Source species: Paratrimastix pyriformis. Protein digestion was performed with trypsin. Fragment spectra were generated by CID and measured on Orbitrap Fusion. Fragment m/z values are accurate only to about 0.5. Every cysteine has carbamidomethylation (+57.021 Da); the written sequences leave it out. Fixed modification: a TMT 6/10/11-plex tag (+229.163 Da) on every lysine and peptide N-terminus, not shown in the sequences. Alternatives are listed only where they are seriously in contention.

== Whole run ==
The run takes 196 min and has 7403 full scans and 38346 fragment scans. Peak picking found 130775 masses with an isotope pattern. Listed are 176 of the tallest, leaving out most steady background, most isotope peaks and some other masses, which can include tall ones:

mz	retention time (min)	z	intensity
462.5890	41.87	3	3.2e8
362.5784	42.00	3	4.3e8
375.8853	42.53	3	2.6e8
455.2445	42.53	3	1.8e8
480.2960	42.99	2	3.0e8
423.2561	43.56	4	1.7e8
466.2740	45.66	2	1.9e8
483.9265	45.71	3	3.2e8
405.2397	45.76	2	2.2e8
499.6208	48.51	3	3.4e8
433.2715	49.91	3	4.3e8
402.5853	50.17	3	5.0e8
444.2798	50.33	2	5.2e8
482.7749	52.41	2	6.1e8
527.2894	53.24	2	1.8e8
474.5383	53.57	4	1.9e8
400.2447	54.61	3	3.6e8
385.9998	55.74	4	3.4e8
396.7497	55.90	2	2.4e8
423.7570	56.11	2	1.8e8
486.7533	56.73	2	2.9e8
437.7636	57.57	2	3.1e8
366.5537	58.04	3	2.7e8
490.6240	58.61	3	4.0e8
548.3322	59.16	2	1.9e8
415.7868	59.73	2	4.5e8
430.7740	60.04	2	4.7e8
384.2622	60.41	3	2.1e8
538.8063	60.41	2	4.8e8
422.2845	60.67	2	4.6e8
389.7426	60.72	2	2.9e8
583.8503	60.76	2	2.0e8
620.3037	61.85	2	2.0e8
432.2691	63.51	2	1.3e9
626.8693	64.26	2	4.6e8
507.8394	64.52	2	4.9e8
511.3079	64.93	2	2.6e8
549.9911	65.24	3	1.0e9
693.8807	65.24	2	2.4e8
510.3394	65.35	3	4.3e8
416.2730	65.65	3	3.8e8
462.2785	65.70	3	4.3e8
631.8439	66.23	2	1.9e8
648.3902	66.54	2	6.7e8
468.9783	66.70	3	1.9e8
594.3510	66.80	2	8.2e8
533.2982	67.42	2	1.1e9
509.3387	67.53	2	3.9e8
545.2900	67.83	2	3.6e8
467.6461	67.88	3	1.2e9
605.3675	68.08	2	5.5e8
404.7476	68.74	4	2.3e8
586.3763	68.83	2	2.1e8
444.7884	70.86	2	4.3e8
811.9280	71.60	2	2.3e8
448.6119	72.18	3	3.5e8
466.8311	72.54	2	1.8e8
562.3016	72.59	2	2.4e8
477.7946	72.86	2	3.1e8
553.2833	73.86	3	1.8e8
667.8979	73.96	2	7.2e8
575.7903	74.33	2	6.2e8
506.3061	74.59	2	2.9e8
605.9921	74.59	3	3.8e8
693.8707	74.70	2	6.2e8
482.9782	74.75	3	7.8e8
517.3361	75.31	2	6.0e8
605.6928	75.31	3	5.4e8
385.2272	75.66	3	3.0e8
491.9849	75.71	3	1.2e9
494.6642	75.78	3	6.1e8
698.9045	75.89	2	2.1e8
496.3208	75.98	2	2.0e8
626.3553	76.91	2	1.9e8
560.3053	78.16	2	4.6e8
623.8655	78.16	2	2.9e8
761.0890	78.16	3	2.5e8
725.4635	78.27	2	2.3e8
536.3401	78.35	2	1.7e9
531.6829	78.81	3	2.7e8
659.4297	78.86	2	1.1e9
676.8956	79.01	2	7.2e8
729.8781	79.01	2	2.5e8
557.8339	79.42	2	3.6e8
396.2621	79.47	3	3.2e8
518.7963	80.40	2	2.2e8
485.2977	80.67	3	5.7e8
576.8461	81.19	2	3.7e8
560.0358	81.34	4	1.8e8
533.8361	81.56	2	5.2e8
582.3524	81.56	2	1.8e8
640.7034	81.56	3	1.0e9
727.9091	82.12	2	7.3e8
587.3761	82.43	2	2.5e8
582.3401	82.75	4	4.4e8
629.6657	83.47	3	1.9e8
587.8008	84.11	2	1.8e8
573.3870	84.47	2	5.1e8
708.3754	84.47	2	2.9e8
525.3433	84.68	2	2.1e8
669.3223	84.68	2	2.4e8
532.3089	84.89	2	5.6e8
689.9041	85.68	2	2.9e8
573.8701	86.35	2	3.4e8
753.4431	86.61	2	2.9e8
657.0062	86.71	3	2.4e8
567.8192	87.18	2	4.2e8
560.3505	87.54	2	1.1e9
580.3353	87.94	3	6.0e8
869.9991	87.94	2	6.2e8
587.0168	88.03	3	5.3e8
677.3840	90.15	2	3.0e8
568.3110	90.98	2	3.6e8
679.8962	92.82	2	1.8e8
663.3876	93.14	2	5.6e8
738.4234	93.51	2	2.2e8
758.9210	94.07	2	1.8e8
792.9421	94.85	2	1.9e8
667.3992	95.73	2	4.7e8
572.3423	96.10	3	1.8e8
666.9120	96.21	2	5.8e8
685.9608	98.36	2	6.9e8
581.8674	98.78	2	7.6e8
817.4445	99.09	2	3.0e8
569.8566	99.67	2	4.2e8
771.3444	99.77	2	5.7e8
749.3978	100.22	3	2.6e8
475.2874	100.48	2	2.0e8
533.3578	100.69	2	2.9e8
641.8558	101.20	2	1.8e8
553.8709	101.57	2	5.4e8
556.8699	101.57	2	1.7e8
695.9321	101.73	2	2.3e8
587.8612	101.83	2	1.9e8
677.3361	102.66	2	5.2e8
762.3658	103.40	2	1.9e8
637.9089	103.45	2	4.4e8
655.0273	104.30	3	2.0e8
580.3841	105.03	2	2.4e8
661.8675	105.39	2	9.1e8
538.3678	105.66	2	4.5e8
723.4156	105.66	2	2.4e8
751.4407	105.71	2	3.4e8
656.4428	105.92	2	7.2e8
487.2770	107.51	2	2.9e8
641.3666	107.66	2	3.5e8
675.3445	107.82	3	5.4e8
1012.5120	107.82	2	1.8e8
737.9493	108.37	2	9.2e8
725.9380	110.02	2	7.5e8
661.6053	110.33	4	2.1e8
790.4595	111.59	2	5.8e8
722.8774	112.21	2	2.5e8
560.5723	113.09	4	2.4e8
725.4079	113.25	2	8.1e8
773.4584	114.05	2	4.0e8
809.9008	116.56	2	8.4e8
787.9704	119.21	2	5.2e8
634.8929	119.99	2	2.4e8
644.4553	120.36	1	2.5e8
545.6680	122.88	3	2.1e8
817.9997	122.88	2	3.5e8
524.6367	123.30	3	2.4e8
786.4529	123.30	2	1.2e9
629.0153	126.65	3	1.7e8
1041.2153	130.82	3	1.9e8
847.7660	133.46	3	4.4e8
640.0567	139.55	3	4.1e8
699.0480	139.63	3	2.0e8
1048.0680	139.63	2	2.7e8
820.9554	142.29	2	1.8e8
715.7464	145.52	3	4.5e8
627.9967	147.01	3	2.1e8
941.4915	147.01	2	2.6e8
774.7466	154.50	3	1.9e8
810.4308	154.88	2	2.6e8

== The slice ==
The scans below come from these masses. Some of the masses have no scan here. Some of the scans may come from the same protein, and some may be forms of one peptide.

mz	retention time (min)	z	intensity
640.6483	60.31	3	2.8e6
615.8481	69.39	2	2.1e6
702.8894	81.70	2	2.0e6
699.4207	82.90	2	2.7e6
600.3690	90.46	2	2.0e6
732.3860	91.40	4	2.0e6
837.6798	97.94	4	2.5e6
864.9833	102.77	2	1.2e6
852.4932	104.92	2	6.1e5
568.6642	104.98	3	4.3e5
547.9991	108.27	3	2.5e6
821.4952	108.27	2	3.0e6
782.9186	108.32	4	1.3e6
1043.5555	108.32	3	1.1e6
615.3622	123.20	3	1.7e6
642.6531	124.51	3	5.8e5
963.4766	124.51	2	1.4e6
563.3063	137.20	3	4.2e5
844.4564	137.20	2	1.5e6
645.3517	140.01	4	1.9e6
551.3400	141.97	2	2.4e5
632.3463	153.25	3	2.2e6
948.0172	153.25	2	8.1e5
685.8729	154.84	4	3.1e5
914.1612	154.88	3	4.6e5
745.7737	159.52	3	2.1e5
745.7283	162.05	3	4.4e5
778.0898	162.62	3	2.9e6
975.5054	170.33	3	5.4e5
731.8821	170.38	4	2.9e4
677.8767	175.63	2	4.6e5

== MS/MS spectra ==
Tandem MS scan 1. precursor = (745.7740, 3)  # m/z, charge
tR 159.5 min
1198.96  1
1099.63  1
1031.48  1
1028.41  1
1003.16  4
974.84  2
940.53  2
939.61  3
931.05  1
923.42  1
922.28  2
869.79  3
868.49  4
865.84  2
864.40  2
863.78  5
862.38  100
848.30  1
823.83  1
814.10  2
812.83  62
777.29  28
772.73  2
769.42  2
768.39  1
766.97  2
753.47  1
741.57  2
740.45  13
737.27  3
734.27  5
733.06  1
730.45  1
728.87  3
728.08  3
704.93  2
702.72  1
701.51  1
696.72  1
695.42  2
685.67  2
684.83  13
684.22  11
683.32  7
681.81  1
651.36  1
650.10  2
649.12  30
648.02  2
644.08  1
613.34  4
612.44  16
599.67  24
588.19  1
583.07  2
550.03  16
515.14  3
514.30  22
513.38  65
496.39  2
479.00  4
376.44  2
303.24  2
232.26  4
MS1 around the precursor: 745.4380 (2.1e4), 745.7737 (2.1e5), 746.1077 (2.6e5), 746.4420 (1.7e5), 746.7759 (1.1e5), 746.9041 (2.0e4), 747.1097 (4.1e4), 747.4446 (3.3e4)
Candidates, best first:
* LTADAALAAAVVAQGAVPLAGR: secure
Peak labels:
232.26  y2
303.24  y3
513.38  y5
612.44  y6
740.45  y8
868.49  y9
939.61  y10
550.03  b10++
599.67  b11++
649.12  b12++
684.83  b13++
777.29  b15++
812.83  b16++
862.38  b17++
496.39  y5-NH3
514.30  y5 M+1
613.34  y6 M+1
741.57  y8 M+1
940.53  y10 M+1

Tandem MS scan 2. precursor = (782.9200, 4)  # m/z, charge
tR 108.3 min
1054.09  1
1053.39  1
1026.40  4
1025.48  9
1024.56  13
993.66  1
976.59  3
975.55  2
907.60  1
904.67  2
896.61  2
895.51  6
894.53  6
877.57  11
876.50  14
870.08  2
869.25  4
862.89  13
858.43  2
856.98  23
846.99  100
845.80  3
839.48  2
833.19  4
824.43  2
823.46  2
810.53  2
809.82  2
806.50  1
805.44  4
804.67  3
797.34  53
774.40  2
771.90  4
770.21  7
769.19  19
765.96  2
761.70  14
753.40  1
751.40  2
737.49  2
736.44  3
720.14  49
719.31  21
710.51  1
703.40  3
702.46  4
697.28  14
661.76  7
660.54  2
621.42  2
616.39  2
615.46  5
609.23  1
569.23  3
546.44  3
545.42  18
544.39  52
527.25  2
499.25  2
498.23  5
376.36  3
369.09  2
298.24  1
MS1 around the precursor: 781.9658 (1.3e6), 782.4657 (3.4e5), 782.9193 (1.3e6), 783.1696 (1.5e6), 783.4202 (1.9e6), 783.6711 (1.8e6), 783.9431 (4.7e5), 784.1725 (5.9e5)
Candidates, best first:
* APEPEAAEPEAAEAVPVPASAAAASAPAK: secure
Peak labels:
376.36  y1
544.39  y3
615.46  y4
702.46  y5
719.31  y14++
769.19  y15++
804.67  y16++
869.25  y17++
904.67  y18++
1024.56  b8
797.34  b14++
545.42  y3 M+1
616.39  y4 M+1
1025.48  b8 M+1

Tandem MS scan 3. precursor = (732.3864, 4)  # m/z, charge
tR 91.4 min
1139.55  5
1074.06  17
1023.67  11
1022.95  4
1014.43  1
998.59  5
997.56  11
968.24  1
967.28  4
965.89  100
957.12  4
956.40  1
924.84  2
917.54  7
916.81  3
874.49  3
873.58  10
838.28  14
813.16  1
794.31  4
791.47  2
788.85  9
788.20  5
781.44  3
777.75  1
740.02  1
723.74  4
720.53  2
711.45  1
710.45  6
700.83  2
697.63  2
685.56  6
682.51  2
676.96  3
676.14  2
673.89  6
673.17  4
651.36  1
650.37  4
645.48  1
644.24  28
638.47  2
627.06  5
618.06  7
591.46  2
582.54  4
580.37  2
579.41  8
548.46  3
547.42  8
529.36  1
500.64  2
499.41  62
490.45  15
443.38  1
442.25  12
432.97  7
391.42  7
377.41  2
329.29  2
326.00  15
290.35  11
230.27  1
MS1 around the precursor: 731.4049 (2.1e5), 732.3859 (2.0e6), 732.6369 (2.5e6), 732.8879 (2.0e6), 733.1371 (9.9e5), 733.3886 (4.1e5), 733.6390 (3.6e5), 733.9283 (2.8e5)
Candidates, best first:
* VIHAMTDPSAVDDKDYYGNK: secure
Peak labels:
490.45  y2
547.42  y3
710.45  y4
838.28  y10++
965.89  y13++
644.24  y13+++
329.29  b1
579.41  b3
290.35  b3++
650.37  b4
326.00  b4++
781.44  b5
391.42  b5++
997.56  b7
499.41  b7++
591.46  b9++
627.06  b10++
442.25  b2 or b6++
873.58  y5 or y11++
548.46  y3 M+1
580.37  b3 M+1
651.36  b4 M+1
711.45  y4 M+1
998.59  b7 M+1

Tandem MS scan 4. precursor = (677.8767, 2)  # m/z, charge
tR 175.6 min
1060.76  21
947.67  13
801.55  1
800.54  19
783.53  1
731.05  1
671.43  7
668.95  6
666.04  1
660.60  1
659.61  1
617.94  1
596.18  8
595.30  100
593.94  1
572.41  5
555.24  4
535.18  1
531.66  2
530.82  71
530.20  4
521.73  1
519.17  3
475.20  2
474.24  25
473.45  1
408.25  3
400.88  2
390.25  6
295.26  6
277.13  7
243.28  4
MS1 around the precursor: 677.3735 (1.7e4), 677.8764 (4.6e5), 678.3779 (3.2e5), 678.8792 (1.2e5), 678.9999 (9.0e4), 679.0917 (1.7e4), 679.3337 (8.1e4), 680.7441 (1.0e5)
Candidates, best first:
* ATAVVEFLEF: secure
Peak labels:
295.26  y2
408.25  y3
555.24  y4
572.41  b4
671.43  b5
800.54  b6
947.67  b7
1060.76  b8
277.13  y2-H2O
390.25  y3-H2O
668.95  precursor-H2O++
801.55  b6 M+1

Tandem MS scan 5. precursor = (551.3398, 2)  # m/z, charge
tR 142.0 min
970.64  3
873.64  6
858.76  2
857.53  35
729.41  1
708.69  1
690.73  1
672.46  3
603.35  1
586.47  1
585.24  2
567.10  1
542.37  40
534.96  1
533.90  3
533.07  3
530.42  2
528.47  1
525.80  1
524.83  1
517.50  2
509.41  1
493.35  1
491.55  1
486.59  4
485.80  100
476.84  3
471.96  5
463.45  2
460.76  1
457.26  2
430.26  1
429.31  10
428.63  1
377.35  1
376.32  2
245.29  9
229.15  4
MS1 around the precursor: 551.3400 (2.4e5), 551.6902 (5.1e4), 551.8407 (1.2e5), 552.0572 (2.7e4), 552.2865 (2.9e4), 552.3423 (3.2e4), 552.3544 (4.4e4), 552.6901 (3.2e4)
Candidates, best first:
* LELSGQLL: secure
Peak labels:
245.29  y2
517.50  y5
585.24  b3
672.46  b4
857.53  b6
970.64  b7
542.37  precursor-H2O++

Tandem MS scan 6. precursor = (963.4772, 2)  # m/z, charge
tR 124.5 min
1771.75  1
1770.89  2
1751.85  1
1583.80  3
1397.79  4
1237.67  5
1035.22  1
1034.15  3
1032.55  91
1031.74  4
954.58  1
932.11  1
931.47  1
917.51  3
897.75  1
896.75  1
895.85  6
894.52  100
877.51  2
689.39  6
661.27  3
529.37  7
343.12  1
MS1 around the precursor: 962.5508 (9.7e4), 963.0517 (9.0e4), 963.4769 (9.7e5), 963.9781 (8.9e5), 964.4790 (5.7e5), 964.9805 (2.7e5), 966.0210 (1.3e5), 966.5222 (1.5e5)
Candidates, best first:
* LGECPMDPGGYFVVR: probable
Peak labels:
894.52  y8
1237.67  y11
1397.79  y12
1583.80  y14
529.37  b3
689.39  b4
917.51  b6
1032.55  b7
1751.85  b14
877.51  y8-NH3
661.27  a4

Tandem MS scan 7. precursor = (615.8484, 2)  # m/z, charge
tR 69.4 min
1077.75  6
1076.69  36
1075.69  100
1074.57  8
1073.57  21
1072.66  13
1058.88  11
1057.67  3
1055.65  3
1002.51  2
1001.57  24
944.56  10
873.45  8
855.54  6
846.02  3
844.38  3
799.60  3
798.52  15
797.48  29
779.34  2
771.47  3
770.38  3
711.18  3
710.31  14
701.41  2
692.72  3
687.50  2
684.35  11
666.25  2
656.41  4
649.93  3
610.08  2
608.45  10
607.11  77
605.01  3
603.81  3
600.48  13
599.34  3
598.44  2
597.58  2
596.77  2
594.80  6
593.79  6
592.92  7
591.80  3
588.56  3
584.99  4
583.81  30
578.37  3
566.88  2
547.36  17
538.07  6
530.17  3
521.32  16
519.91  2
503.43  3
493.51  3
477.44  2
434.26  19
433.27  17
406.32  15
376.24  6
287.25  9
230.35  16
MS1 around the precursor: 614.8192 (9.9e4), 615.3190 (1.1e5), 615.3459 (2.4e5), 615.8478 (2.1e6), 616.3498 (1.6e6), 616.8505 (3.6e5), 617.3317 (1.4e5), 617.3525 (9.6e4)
Candidates, best first:
* GFSYNGK: secure
Peak labels:
376.24  y1
433.27  y2
547.36  y3
710.31  y4
797.48  y5
944.56  y6
287.25  b1
434.26  b2
521.32  b3
684.35  b4
855.54  b6
503.43  b3-H2O
406.32  a2
656.41  a4
770.38  a5
607.11  precursor-H2O++
711.18  y4 M+1
798.52  y5 M+1

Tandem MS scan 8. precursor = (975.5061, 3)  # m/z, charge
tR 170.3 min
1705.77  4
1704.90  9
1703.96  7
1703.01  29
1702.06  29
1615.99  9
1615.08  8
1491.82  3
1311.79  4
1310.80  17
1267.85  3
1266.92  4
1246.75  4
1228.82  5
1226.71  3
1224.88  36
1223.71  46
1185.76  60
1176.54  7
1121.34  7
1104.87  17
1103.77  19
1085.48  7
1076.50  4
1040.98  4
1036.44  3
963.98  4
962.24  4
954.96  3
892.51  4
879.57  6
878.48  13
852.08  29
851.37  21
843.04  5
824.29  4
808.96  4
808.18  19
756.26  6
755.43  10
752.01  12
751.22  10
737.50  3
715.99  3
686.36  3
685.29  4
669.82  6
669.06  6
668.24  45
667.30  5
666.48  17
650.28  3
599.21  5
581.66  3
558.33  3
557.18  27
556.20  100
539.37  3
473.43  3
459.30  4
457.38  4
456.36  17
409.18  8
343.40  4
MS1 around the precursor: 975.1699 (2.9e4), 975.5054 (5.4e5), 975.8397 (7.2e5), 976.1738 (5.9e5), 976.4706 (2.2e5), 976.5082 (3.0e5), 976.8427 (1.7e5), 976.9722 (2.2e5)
Candidates, best first:
* LLPLPDPQPDDALSPPTTAAEPPVDE: probable
Peak labels:
459.30  y4
556.20  y5
685.29  y6
1223.71  y12
1310.80  y13
343.40  b1
456.36  b2
666.48  b4
878.48  b6
1103.77  b8
1615.08  b13
808.18  b13++
1702.06  b14
851.37  b14++
457.38  b2 M+1
557.18  y5 M+1
879.57  b6 M+1
1224.88  y12 M+1
1311.79  y13 M+1
1615.99  b13 M+1
1703.01  b14 M+1

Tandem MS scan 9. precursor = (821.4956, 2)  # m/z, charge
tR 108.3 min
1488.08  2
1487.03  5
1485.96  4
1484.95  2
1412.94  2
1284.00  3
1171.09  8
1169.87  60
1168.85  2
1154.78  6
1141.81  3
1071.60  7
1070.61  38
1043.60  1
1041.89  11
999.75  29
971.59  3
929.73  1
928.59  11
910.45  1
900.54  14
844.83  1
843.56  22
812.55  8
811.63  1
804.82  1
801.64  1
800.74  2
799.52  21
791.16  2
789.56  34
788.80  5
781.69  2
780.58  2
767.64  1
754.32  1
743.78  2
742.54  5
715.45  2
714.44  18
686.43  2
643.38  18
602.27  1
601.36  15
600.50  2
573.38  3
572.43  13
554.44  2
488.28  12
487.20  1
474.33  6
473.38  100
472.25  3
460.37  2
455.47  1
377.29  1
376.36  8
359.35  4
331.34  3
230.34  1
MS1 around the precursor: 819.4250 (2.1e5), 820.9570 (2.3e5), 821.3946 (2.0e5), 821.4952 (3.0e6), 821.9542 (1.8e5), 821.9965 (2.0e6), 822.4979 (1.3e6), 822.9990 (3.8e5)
Candidates, best first:
* EEIIEGVAVPK: secure
Peak labels:
376.36  y1
473.38  y2
572.43  y3
643.38  y4
742.54  y5
799.52  y6
928.59  y7
1041.89  y8
1154.78  y9
1284.00  y10
488.28  b2
601.36  b3
714.44  b4
843.56  b5
900.54  b6
999.75  b7
1070.61  b8
1169.87  b9
331.34  a1
686.43  a4
971.59  a7
1141.81  a9
812.55  precursor-H2O++
377.29  y1 M+1
474.33  y2 M+1
602.27  b3 M+1
715.45  b4 M+1
929.73  y7 M+1
1071.60  b8 M+1

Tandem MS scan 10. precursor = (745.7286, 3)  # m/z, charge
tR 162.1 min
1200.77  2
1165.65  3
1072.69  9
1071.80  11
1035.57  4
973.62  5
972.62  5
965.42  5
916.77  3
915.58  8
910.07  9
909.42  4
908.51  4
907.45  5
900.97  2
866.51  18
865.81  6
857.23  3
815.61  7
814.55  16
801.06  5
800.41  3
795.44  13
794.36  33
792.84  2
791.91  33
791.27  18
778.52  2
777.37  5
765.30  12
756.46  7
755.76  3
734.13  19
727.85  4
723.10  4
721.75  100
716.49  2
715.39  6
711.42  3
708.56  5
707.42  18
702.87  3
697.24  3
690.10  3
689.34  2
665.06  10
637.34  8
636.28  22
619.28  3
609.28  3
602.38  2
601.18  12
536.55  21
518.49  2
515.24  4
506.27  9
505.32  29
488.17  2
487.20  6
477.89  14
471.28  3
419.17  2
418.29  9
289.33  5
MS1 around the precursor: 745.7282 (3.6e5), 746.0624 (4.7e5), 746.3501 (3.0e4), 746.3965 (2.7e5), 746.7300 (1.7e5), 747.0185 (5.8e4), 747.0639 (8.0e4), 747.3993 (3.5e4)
Candidates, best first:
* LQMLVTGVEQLSAMSENR: secure
Peak labels:
289.33  y2
418.29  y3
505.32  y4
636.28  y5
707.42  y6
794.36  y7
907.45  y8
1035.57  y9
518.49  y9++
711.42  y13++
471.28  b2
814.55  b5
915.58  b6
972.62  b7
1071.80  b8
536.55  b8++
1200.77  b9
601.18  b9++
665.06  b10++
721.75  b11++
765.30  b12++
619.28  y5-NH3
689.34  y6-H2O
777.37  y7-NH3
791.91  b13-H2O++
419.17  y3 M+1
506.27  y4 M+1
637.34  y5 M+1
708.56  y6 M+1
778.52  y7-NH3 M+1
795.44  y7 M+1
815.61  b5 M+1
916.77  b6 M+1
1072.69  b8 M+1

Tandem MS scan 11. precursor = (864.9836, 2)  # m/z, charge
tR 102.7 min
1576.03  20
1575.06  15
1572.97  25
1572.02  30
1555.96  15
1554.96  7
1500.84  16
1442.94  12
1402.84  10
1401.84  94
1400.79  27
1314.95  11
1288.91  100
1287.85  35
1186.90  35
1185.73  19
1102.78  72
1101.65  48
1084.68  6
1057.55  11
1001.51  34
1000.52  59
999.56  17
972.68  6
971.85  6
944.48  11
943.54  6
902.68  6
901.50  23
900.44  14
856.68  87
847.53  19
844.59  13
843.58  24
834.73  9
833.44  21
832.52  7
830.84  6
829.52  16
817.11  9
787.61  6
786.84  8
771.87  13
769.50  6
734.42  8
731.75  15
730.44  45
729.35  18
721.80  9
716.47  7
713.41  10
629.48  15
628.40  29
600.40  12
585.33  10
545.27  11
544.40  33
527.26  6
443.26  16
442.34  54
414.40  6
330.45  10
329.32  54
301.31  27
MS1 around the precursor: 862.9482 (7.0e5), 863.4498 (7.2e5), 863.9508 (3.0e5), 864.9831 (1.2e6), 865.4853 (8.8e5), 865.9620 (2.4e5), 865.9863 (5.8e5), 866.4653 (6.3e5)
Candidates, best first:
* VLWTGNVGEQQIR: secure
Peak labels:
544.40  y4
730.44  y6
829.52  y7
943.54  y8
1000.52  y9
1101.65  y10
1287.85  y11
1400.79  y12
329.32  b1
442.34  b2
628.40  b3
900.44  b6
999.56  b7
1185.73  b9
1554.96  b12
527.26  y4-NH3
713.41  y6-NH3
1084.68  y10-NH3
769.50  b5-NH3
301.31  a1
414.40  a2
600.40  a3
443.26  b2 M+1
545.27  y4 M+1
629.48  b3 M+1
1001.51  y9 M+1

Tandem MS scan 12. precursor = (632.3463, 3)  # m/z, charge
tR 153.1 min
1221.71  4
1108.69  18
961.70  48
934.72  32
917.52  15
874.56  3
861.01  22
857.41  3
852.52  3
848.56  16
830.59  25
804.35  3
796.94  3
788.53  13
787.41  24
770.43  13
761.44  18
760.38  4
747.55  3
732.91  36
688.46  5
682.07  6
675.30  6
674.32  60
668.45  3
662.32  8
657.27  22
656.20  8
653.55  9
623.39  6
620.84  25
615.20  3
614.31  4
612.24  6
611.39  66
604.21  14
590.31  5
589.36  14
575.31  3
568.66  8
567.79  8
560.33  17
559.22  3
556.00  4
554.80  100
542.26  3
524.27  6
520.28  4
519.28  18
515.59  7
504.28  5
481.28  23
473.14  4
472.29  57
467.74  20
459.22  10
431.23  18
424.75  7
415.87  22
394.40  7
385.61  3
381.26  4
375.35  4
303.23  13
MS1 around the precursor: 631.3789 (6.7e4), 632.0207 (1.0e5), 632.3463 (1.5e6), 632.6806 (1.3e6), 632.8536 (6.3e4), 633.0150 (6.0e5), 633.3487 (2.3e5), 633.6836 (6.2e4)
Candidates, best first:
* VGEFVSIFLNEQQR: secure
Peak labels:
303.23  y2
431.23  y3
560.33  y4
674.32  y5
787.41  y6
394.40  y6++
467.74  y7++
524.27  y8++
567.79  y9++
662.32  b4
761.44  b5
848.56  b6
961.70  b7
481.28  b7++
1108.69  b8
554.80  b8++
1221.71  b9
611.39  b9++
668.45  b10++
732.91  b11++
796.94  b12++
861.01  b13++
542.26  y4-H2O
657.27  y5-NH3
770.43  y6-NH3
917.52  y7-NH3
830.59  b6-H2O
472.29  b7-H2O++
675.30  y5 M+1
788.53  y6 M+1

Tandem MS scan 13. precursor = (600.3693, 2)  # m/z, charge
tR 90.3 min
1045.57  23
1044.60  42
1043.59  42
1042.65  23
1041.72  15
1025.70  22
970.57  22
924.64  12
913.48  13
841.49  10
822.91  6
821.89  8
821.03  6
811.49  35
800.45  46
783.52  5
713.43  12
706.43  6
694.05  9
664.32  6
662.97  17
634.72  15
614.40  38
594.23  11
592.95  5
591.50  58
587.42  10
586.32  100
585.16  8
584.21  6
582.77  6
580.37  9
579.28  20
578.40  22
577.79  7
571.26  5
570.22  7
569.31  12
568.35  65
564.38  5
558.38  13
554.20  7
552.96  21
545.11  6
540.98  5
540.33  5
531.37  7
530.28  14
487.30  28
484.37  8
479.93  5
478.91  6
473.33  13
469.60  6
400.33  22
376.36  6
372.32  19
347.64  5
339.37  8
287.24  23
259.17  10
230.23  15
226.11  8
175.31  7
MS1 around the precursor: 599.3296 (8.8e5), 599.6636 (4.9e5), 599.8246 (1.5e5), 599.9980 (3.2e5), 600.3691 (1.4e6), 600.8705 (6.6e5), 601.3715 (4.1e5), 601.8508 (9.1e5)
Candidates, best first:
* GISVPQLTR: secure
Peak labels:
175.31  y1
614.40  y5
713.43  y6
800.45  y7
913.48  y8
287.24  b1
400.33  b2
487.30  b3
586.32  b4
811.49  b6
924.64  b7
1025.70  b8
568.35  b4-H2O
372.32  a2
558.38  a4
259.17  a1 or y2-NH3
591.50  precursor-H2O++
569.31  b4-H2O M+1
587.42  b4 M+1

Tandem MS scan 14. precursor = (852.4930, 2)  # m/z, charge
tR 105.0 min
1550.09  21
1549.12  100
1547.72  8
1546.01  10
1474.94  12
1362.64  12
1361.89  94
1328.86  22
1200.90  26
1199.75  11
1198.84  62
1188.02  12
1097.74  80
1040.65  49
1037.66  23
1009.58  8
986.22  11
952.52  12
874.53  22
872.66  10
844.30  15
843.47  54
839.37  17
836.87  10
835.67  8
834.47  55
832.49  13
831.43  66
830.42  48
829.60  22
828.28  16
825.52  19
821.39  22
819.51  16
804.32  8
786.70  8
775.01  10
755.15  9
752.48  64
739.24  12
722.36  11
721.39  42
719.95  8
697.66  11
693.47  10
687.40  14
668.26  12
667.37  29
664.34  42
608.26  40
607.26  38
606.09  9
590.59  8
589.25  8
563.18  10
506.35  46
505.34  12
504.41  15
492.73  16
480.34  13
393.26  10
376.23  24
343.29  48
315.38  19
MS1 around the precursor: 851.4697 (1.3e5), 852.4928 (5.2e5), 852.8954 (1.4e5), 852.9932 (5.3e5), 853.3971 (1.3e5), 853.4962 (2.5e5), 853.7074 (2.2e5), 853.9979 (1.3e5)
Candidates, best first:
* IYTGPIYYQK: secure
Peak labels:
376.23  y1
504.41  y2
667.37  y3
830.42  y4
1040.65  y6
1097.74  y7
1198.84  y8
1361.89  y9
343.29  b1
506.35  b2
607.26  b3
664.34  b4
874.53  b6
1037.66  b7
1328.86  b9
589.25  b3-H2O
315.38  a1
843.47  precursor-H2O++
668.26  y3 M+1
1199.75  y8 M+1

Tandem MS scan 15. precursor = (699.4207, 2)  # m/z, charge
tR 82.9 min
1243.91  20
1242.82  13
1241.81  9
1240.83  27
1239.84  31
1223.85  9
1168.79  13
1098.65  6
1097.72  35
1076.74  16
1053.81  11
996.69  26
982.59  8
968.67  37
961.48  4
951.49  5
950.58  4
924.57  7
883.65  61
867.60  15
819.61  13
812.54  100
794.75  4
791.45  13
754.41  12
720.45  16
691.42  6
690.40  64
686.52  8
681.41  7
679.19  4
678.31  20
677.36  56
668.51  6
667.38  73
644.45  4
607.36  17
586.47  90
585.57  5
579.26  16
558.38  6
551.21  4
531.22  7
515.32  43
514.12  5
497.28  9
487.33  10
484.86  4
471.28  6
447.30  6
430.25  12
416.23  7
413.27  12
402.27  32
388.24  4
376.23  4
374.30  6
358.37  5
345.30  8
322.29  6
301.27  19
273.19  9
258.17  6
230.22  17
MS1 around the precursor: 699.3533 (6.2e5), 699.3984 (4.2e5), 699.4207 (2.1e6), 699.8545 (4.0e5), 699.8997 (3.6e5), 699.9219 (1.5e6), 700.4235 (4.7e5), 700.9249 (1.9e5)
Candidates, best first:
* ATIAPALTPASR: secure
Peak labels:
430.25  y4
531.22  y5
644.45  y6
358.37  y7++
812.54  y8
883.65  y9
996.69  y10
1097.72  y11
301.27  b1
402.27  b2
515.32  b3
586.47  b4
754.41  b6
867.60  b7
968.67  b8
1223.85  b11
413.27  y4-NH3
497.28  b3-H2O
950.58  b8-H2O
273.19  a1
374.30  a2
487.33  a3
558.38  a4
690.40  precursor-H2O++
1098.65  y11 M+1

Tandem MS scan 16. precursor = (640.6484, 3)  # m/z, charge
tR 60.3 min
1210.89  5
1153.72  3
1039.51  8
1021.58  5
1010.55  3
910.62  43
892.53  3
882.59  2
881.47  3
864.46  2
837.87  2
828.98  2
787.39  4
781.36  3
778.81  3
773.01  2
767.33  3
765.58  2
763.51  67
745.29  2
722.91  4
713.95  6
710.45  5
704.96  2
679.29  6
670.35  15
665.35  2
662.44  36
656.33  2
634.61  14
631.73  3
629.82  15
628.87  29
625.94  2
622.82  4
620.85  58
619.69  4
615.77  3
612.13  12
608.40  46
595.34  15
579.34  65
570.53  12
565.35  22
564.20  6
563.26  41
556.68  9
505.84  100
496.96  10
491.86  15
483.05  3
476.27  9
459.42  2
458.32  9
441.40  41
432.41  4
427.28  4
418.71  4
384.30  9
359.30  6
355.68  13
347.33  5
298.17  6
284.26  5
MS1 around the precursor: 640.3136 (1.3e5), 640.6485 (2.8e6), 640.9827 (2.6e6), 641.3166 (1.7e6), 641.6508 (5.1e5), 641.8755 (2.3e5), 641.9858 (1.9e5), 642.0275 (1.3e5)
Candidates, best first:
* EVHDGNEFTVSETAR: secure
Peak labels:
347.33  y3
476.27  y4
563.26  y5
662.44  y6
763.51  y7
910.62  y8
1039.51  y9
1153.72  y10
781.36  y14++
359.30  b1
458.32  b2
595.34  b3
298.17  b3++
710.45  b4
355.68  b4++
767.33  b5
384.30  b5++
881.47  b6
441.40  b6++
1010.55  b7
505.84  b7++
579.34  b8++
679.29  b10++
787.39  b12++
496.96  b7-H2O++
570.53  b8-H2O++
620.85  b9-H2O++
670.35  b10-H2O++
713.95  b11-H2O++
828.98  b13-H2O++
634.61  precursor-H2O+++
459.42  b2 M+1
564.20  y5 M+1
882.59  b6 M+1

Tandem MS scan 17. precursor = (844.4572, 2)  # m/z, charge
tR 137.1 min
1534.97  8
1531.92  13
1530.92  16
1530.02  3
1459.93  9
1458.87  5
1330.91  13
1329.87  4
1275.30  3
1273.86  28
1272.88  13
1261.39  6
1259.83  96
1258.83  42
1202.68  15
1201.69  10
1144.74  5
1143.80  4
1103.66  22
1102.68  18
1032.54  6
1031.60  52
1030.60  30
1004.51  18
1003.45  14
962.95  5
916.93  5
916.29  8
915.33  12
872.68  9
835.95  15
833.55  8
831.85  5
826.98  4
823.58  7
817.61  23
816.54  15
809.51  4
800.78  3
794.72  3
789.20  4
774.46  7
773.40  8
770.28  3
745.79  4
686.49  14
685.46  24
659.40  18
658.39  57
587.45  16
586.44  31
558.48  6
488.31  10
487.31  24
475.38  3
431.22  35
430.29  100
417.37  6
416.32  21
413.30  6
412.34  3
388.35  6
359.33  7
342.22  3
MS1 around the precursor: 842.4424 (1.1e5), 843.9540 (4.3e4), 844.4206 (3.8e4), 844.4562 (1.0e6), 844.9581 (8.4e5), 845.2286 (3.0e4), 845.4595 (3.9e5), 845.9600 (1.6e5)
Candidates, best first:
* WAVVMVDLDAPSR: secure
Peak labels:
359.33  y3
430.29  y4
658.39  y6
773.40  y7
872.68  y8
1003.45  y9
1102.68  y10
1201.69  y11
1272.88  y12
416.32  b1
487.31  b2
586.44  b3
685.46  b4
816.54  b5
1030.60  b7
1143.80  b8
1258.83  b9
1329.87  b10
342.22  y3-NH3
412.34  y4-H2O
413.30  y4-NH3
388.35  a1
558.48  a3
417.37  b1 M+1
431.22  y4 M+1
488.31  b2 M+1
659.40  y6 M+1
686.49  b4 M+1

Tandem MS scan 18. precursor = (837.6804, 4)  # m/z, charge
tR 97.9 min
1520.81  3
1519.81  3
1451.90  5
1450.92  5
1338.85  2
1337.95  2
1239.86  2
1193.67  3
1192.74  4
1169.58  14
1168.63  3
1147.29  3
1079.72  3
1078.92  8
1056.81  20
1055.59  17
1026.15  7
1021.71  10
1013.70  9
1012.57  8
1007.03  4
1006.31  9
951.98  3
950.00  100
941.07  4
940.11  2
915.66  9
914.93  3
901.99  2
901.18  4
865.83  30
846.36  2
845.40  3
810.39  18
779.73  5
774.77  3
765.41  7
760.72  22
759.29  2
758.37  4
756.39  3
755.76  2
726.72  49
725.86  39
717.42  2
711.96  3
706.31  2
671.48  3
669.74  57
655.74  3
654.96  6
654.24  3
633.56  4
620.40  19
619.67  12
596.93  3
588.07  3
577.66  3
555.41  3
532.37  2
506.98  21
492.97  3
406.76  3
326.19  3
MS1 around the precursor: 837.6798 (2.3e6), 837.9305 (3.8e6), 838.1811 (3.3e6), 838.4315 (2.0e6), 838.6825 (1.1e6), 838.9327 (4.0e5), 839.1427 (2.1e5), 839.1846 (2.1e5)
Candidates, best first:
* RPEAEAEPEVLPAPLPDDHPISPEEEVR: secure
Peak labels:
532.37  y4
758.37  y6
845.40  y7
1055.59  y9
1192.74  y10
596.93  y10++
711.96  y12++
1519.81  y13
760.72  y13++
865.83  y15++
901.18  y16++
1006.31  y18++
1168.63  y21++
406.76  b5++
1012.57  b7
506.98  b7++
555.41  b8++
619.67  b9++
669.74  b10++
1450.92  b11
725.86  b11++
810.39  b13++
1078.92  b18++
1147.29  b19++
759.29  y6 M+1
1193.67  y10 M+1
1451.90  b11 M+1
1520.81  y13 M+1

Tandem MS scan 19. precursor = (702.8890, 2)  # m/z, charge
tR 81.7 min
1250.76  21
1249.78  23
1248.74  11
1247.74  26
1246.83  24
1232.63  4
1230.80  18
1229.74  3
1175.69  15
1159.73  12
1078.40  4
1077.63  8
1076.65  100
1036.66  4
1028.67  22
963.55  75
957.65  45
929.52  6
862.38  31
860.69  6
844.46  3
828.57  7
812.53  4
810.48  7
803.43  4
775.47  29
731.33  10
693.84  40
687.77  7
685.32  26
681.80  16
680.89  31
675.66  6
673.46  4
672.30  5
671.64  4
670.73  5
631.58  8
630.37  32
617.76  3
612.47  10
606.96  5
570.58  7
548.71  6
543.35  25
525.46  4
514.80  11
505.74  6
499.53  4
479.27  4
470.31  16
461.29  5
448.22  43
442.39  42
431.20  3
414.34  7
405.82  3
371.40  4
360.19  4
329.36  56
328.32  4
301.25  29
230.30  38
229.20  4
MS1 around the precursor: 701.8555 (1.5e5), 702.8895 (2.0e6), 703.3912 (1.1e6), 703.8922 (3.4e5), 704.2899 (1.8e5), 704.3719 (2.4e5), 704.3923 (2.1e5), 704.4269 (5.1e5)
Candidates, best first:
* VITSPTEAMAR: secure
Peak labels:
448.22  y4
775.47  y7
862.38  y8
963.55  y9
1076.65  y10
329.36  b1
442.39  b2
543.35  b3
630.37  b4
828.57  b6
957.65  b7
1028.67  b8
1159.73  b9
1230.80  b10
229.20  y2-NH3
360.19  y3-NH3
431.20  y4-NH3
844.46  y8-H2O
525.46  b3-H2O
612.47  b4-H2O
810.48  b6-H2O
301.25  a1
414.34  a2
693.84  precursor-H2O++
1077.63  y10 M+1

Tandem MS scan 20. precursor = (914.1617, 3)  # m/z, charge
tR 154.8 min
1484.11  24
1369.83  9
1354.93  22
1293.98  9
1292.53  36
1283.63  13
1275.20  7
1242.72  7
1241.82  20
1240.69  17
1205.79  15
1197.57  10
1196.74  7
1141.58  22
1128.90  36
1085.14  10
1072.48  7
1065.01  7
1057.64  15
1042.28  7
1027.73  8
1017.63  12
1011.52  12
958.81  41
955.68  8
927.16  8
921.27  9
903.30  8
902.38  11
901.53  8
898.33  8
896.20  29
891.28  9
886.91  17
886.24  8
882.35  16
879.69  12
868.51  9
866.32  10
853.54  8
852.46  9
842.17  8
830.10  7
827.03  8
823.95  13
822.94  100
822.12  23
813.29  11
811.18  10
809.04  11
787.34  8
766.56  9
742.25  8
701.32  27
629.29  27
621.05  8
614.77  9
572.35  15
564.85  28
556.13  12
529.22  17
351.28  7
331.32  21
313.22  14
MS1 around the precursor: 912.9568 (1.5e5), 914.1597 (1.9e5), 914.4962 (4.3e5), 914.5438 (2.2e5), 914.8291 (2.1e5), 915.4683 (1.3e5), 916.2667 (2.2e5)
Candidates, best first:
* TQLEEQVALLEGQIAALEEDRR: secure
Peak labels:
1072.48  y9
629.29  y11++
1085.14  y19++
1141.58  y20++
572.35  b3
701.32  b4
351.28  b4++
958.81  b6
1057.64  b7
1128.90  b8
1241.82  b9
1354.93  b10
1484.11  b11
927.16  b15++
1283.63  b21++
313.22  y2-H2O
331.32  y2 or b1
1205.79  y21++ or b20++
1242.72  b9 M+1

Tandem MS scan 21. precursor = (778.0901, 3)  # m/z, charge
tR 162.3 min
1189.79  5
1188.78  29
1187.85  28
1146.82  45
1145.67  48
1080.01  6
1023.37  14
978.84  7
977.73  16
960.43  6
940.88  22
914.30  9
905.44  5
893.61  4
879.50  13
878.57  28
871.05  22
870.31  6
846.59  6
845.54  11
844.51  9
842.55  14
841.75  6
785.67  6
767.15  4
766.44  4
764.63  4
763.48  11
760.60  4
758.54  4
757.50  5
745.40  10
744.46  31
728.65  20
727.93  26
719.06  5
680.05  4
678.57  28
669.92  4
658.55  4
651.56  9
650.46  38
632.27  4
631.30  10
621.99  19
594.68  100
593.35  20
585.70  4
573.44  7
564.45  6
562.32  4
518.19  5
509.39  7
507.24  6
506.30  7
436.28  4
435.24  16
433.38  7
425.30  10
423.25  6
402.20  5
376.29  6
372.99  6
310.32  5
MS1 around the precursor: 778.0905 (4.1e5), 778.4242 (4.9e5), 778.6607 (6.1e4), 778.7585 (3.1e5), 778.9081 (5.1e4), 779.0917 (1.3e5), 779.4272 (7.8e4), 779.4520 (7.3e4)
Candidates, best first:
* CQLLTDGQPLVDLGSAFLR: secure
Peak labels:
435.24  y3
506.30  y4
593.35  y5
650.46  y6
763.48  y7
878.57  y8
977.73  y9
1187.85  y11
594.68  y11++
658.55  y12++
518.19  b2
631.30  b3
845.54  b5
1145.67  b8
621.99  b9++
678.57  b10++
727.93  b11++
785.67  b12++
914.30  b15++
1023.37  b17++
719.06  b11-H2O++
744.46  b4 or y14++
436.28  y3 M+1
632.27  b3 M+1
651.56  y6 M+1
764.63  y7 M+1
846.59  b5 M+1
879.50  y8 M+1
978.84  y9 M+1

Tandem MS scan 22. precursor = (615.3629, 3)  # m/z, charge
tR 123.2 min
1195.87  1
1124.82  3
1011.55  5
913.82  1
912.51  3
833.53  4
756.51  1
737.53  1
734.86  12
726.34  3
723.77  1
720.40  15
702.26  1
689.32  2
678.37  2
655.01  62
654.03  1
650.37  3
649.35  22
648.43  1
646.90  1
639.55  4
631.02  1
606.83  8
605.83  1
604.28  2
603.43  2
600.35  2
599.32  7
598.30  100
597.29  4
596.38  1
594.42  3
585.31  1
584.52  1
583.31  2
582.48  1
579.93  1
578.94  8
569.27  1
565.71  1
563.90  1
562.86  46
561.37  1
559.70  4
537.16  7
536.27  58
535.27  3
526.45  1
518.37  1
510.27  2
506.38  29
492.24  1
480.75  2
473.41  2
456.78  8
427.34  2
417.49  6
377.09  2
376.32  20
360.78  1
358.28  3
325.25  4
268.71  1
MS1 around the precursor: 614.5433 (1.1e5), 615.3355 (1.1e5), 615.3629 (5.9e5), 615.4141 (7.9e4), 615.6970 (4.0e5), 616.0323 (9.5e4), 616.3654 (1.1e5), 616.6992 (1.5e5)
Candidates, best first:
* QPALSDAVLALCK: secure
Peak labels:
376.32  y1
536.27  y2
649.35  y3
325.25  y3++
720.40  y4
833.53  y5
417.49  y5++
559.70  y8++
603.43  y9++
639.55  b4
912.51  b7
456.78  b7++
1011.55  b8
506.38  b8++
1124.82  b9
562.86  b9++
598.30  b10++
655.01  b11++
594.42  y9-H2O++
427.34  a2
734.86  b12++ or y12-H2O++
537.16  y2 M+1
650.37  y3 M+1

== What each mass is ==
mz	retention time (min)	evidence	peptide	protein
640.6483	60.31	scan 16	EVHDGNEFTVSETAR	OV-16 antigen (A0ABQ8UNK3)
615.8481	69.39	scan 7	GFSYNGK	DNA-directed RNA polymerase subunit beta (A0ABQ8USS4)
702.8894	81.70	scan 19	VITSPTEAMAR	Vps53 (A0ABQ8UMX6)
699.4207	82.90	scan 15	ATIAPALTPASR	Vps53 (A0ABQ8UMX6)
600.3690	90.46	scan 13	GISVPQLTR	RNA ligase, T4 RnlA family (A0ABQ8USG6)
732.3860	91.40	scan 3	VIHAMTDPSAVDDKDYYGNK	DNA-directed RNA polymerase subunit beta (A0ABQ8USS4)
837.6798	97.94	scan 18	RPEAEAEPEVLPAPLPDDHPISPEEEVR	Uncharacterized protein (A0ABQ8UR17)
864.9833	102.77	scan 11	VLWTGNVGEQQIR	Uncharacterized protein (A0ABQ8UR17)
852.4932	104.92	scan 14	IYTGPIYYQK	DNA-directed RNA polymerase subunit beta (A0ABQ8USS4)
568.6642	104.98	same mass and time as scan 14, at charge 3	IYTGPIYYQK	DNA-directed RNA polymerase subunit beta (A0ABQ8USS4)
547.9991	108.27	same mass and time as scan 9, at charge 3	EEIIEGVAVPK	Adaptor protein complex 4 (AP-4) (A0ABQ8UIN5)
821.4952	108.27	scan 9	EEIIEGVAVPK	Adaptor protein complex 4 (AP-4) (A0ABQ8UIN5)
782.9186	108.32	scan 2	APEPEAAEPEAAEAVPVPASAAAASAPAK	RNA ligase, T4 RnlA family (A0ABQ8USG6)
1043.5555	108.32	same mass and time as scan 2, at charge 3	APEPEAAEPEAAEAVPVPASAAAASAPAK	RNA ligase, T4 RnlA family (A0ABQ8USG6)
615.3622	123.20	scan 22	QPALSDAVLALCK	Adaptor protein complex 4 (AP-4) (A0ABQ8UIN5)
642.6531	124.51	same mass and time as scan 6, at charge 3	LGECPMDPGGYFVVR	DNA-directed RNA polymerase subunit beta (A0ABQ8USS4)
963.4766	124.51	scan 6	LGECPMDPGGYFVVR	DNA-directed RNA polymerase subunit beta (A0ABQ8USS4)
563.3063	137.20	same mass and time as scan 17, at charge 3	WAVVMVDLDAPSR	OV-16 antigen (A0ABQ8UNK3)
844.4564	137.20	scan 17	WAVVMVDLDAPSR	OV-16 antigen (A0ABQ8UNK3)
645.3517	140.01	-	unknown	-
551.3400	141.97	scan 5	LELSGQLL	DNA-directed RNA polymerase subunit beta (A0ABQ8USS4)
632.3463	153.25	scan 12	VGEFVSIFLNEQQR	DNA-directed RNA polymerase subunit beta (A0ABQ8USS4)
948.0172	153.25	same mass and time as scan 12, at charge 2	VGEFVSIFLNEQQR	DNA-directed RNA polymerase subunit beta (A0ABQ8USS4)
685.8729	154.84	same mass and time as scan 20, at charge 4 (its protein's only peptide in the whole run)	TQLEEQVALLEGQIAALEEDRR	CCDC77 protein (A0ABQ8UTF5) (rests on one peptide)
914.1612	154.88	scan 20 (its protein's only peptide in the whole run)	TQLEEQVALLEGQIAALEEDRR	CCDC77 protein (A0ABQ8UTF5) (rests on one peptide)
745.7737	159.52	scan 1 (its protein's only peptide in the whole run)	LTADAALAAAVVAQGAVPLAGR	UDENN FLCN/SMCR8-type domain-containing protein (A0ABQ8UQH8) (rests on one peptide)
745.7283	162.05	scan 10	LQMLVTGVEQLSAMSENR	Vps53 (A0ABQ8UMX6)
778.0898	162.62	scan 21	CQLLTDGQPLVDLGSAFLR	Vps53 (A0ABQ8UMX6)
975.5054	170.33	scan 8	LLPLPDPQPDDALSPPTTAAEPPVDE	RNA ligase, T4 RnlA family (A0ABQ8USG6)
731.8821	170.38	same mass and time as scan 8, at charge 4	LLPLPDPQPDDALSPPTTAAEPPVDE	RNA ligase, T4 RnlA family (A0ABQ8USG6)
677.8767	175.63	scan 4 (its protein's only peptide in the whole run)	ATAVVEFLEF	C9orf72-like protein family (A0ABQ8UKA9) (rests on one peptide)

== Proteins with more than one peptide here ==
- Scans 2, 8 and 13: 3 peptides of RNA ligase, T4 RnlA family (PAPYR_1243, A0ABQ8USG6). These scans cover residues 205-213, 393-421 and 468-493 of its 493 residues.
- Scans 3, 5, 6, 7, 12 and 14: 6 peptides of DNA-directed RNA polymerase subunit beta (PAPYR_2188, A0ABQ8USS4). These scans cover residues 166-180, 347-366, 368-375, 556-569, 969-975 and 991-1000 of its 1120 residues.
- Scans 9 and 22: 2 peptides of Adaptor protein complex 4 (AP-4) (PAPYR_6594, A0ABQ8UIN5). These scans cover residues 149-159 and 602-614 of its 618 residues.
- Scans 10, 15, 19 and 21: 4 peptides of Vps53 (PAPYR_3146, A0ABQ8UMX6). These scans cover residues 147-164, 413-431, 591-602 and 685-695 of its 764 residues.
- Scans 11 and 18: 2 peptides of Uncharacterized protein (PAPYR_2193, A0ABQ8UR17). These scans cover residues 13-25 and 324-351 of its 464 residues.
- Scans 16 and 17: 2 peptides of OV-16 antigen (PAPYR_2988, A0ABQ8UNK3). These scans cover residues 81-93 and 176-190 of its 3983 residues.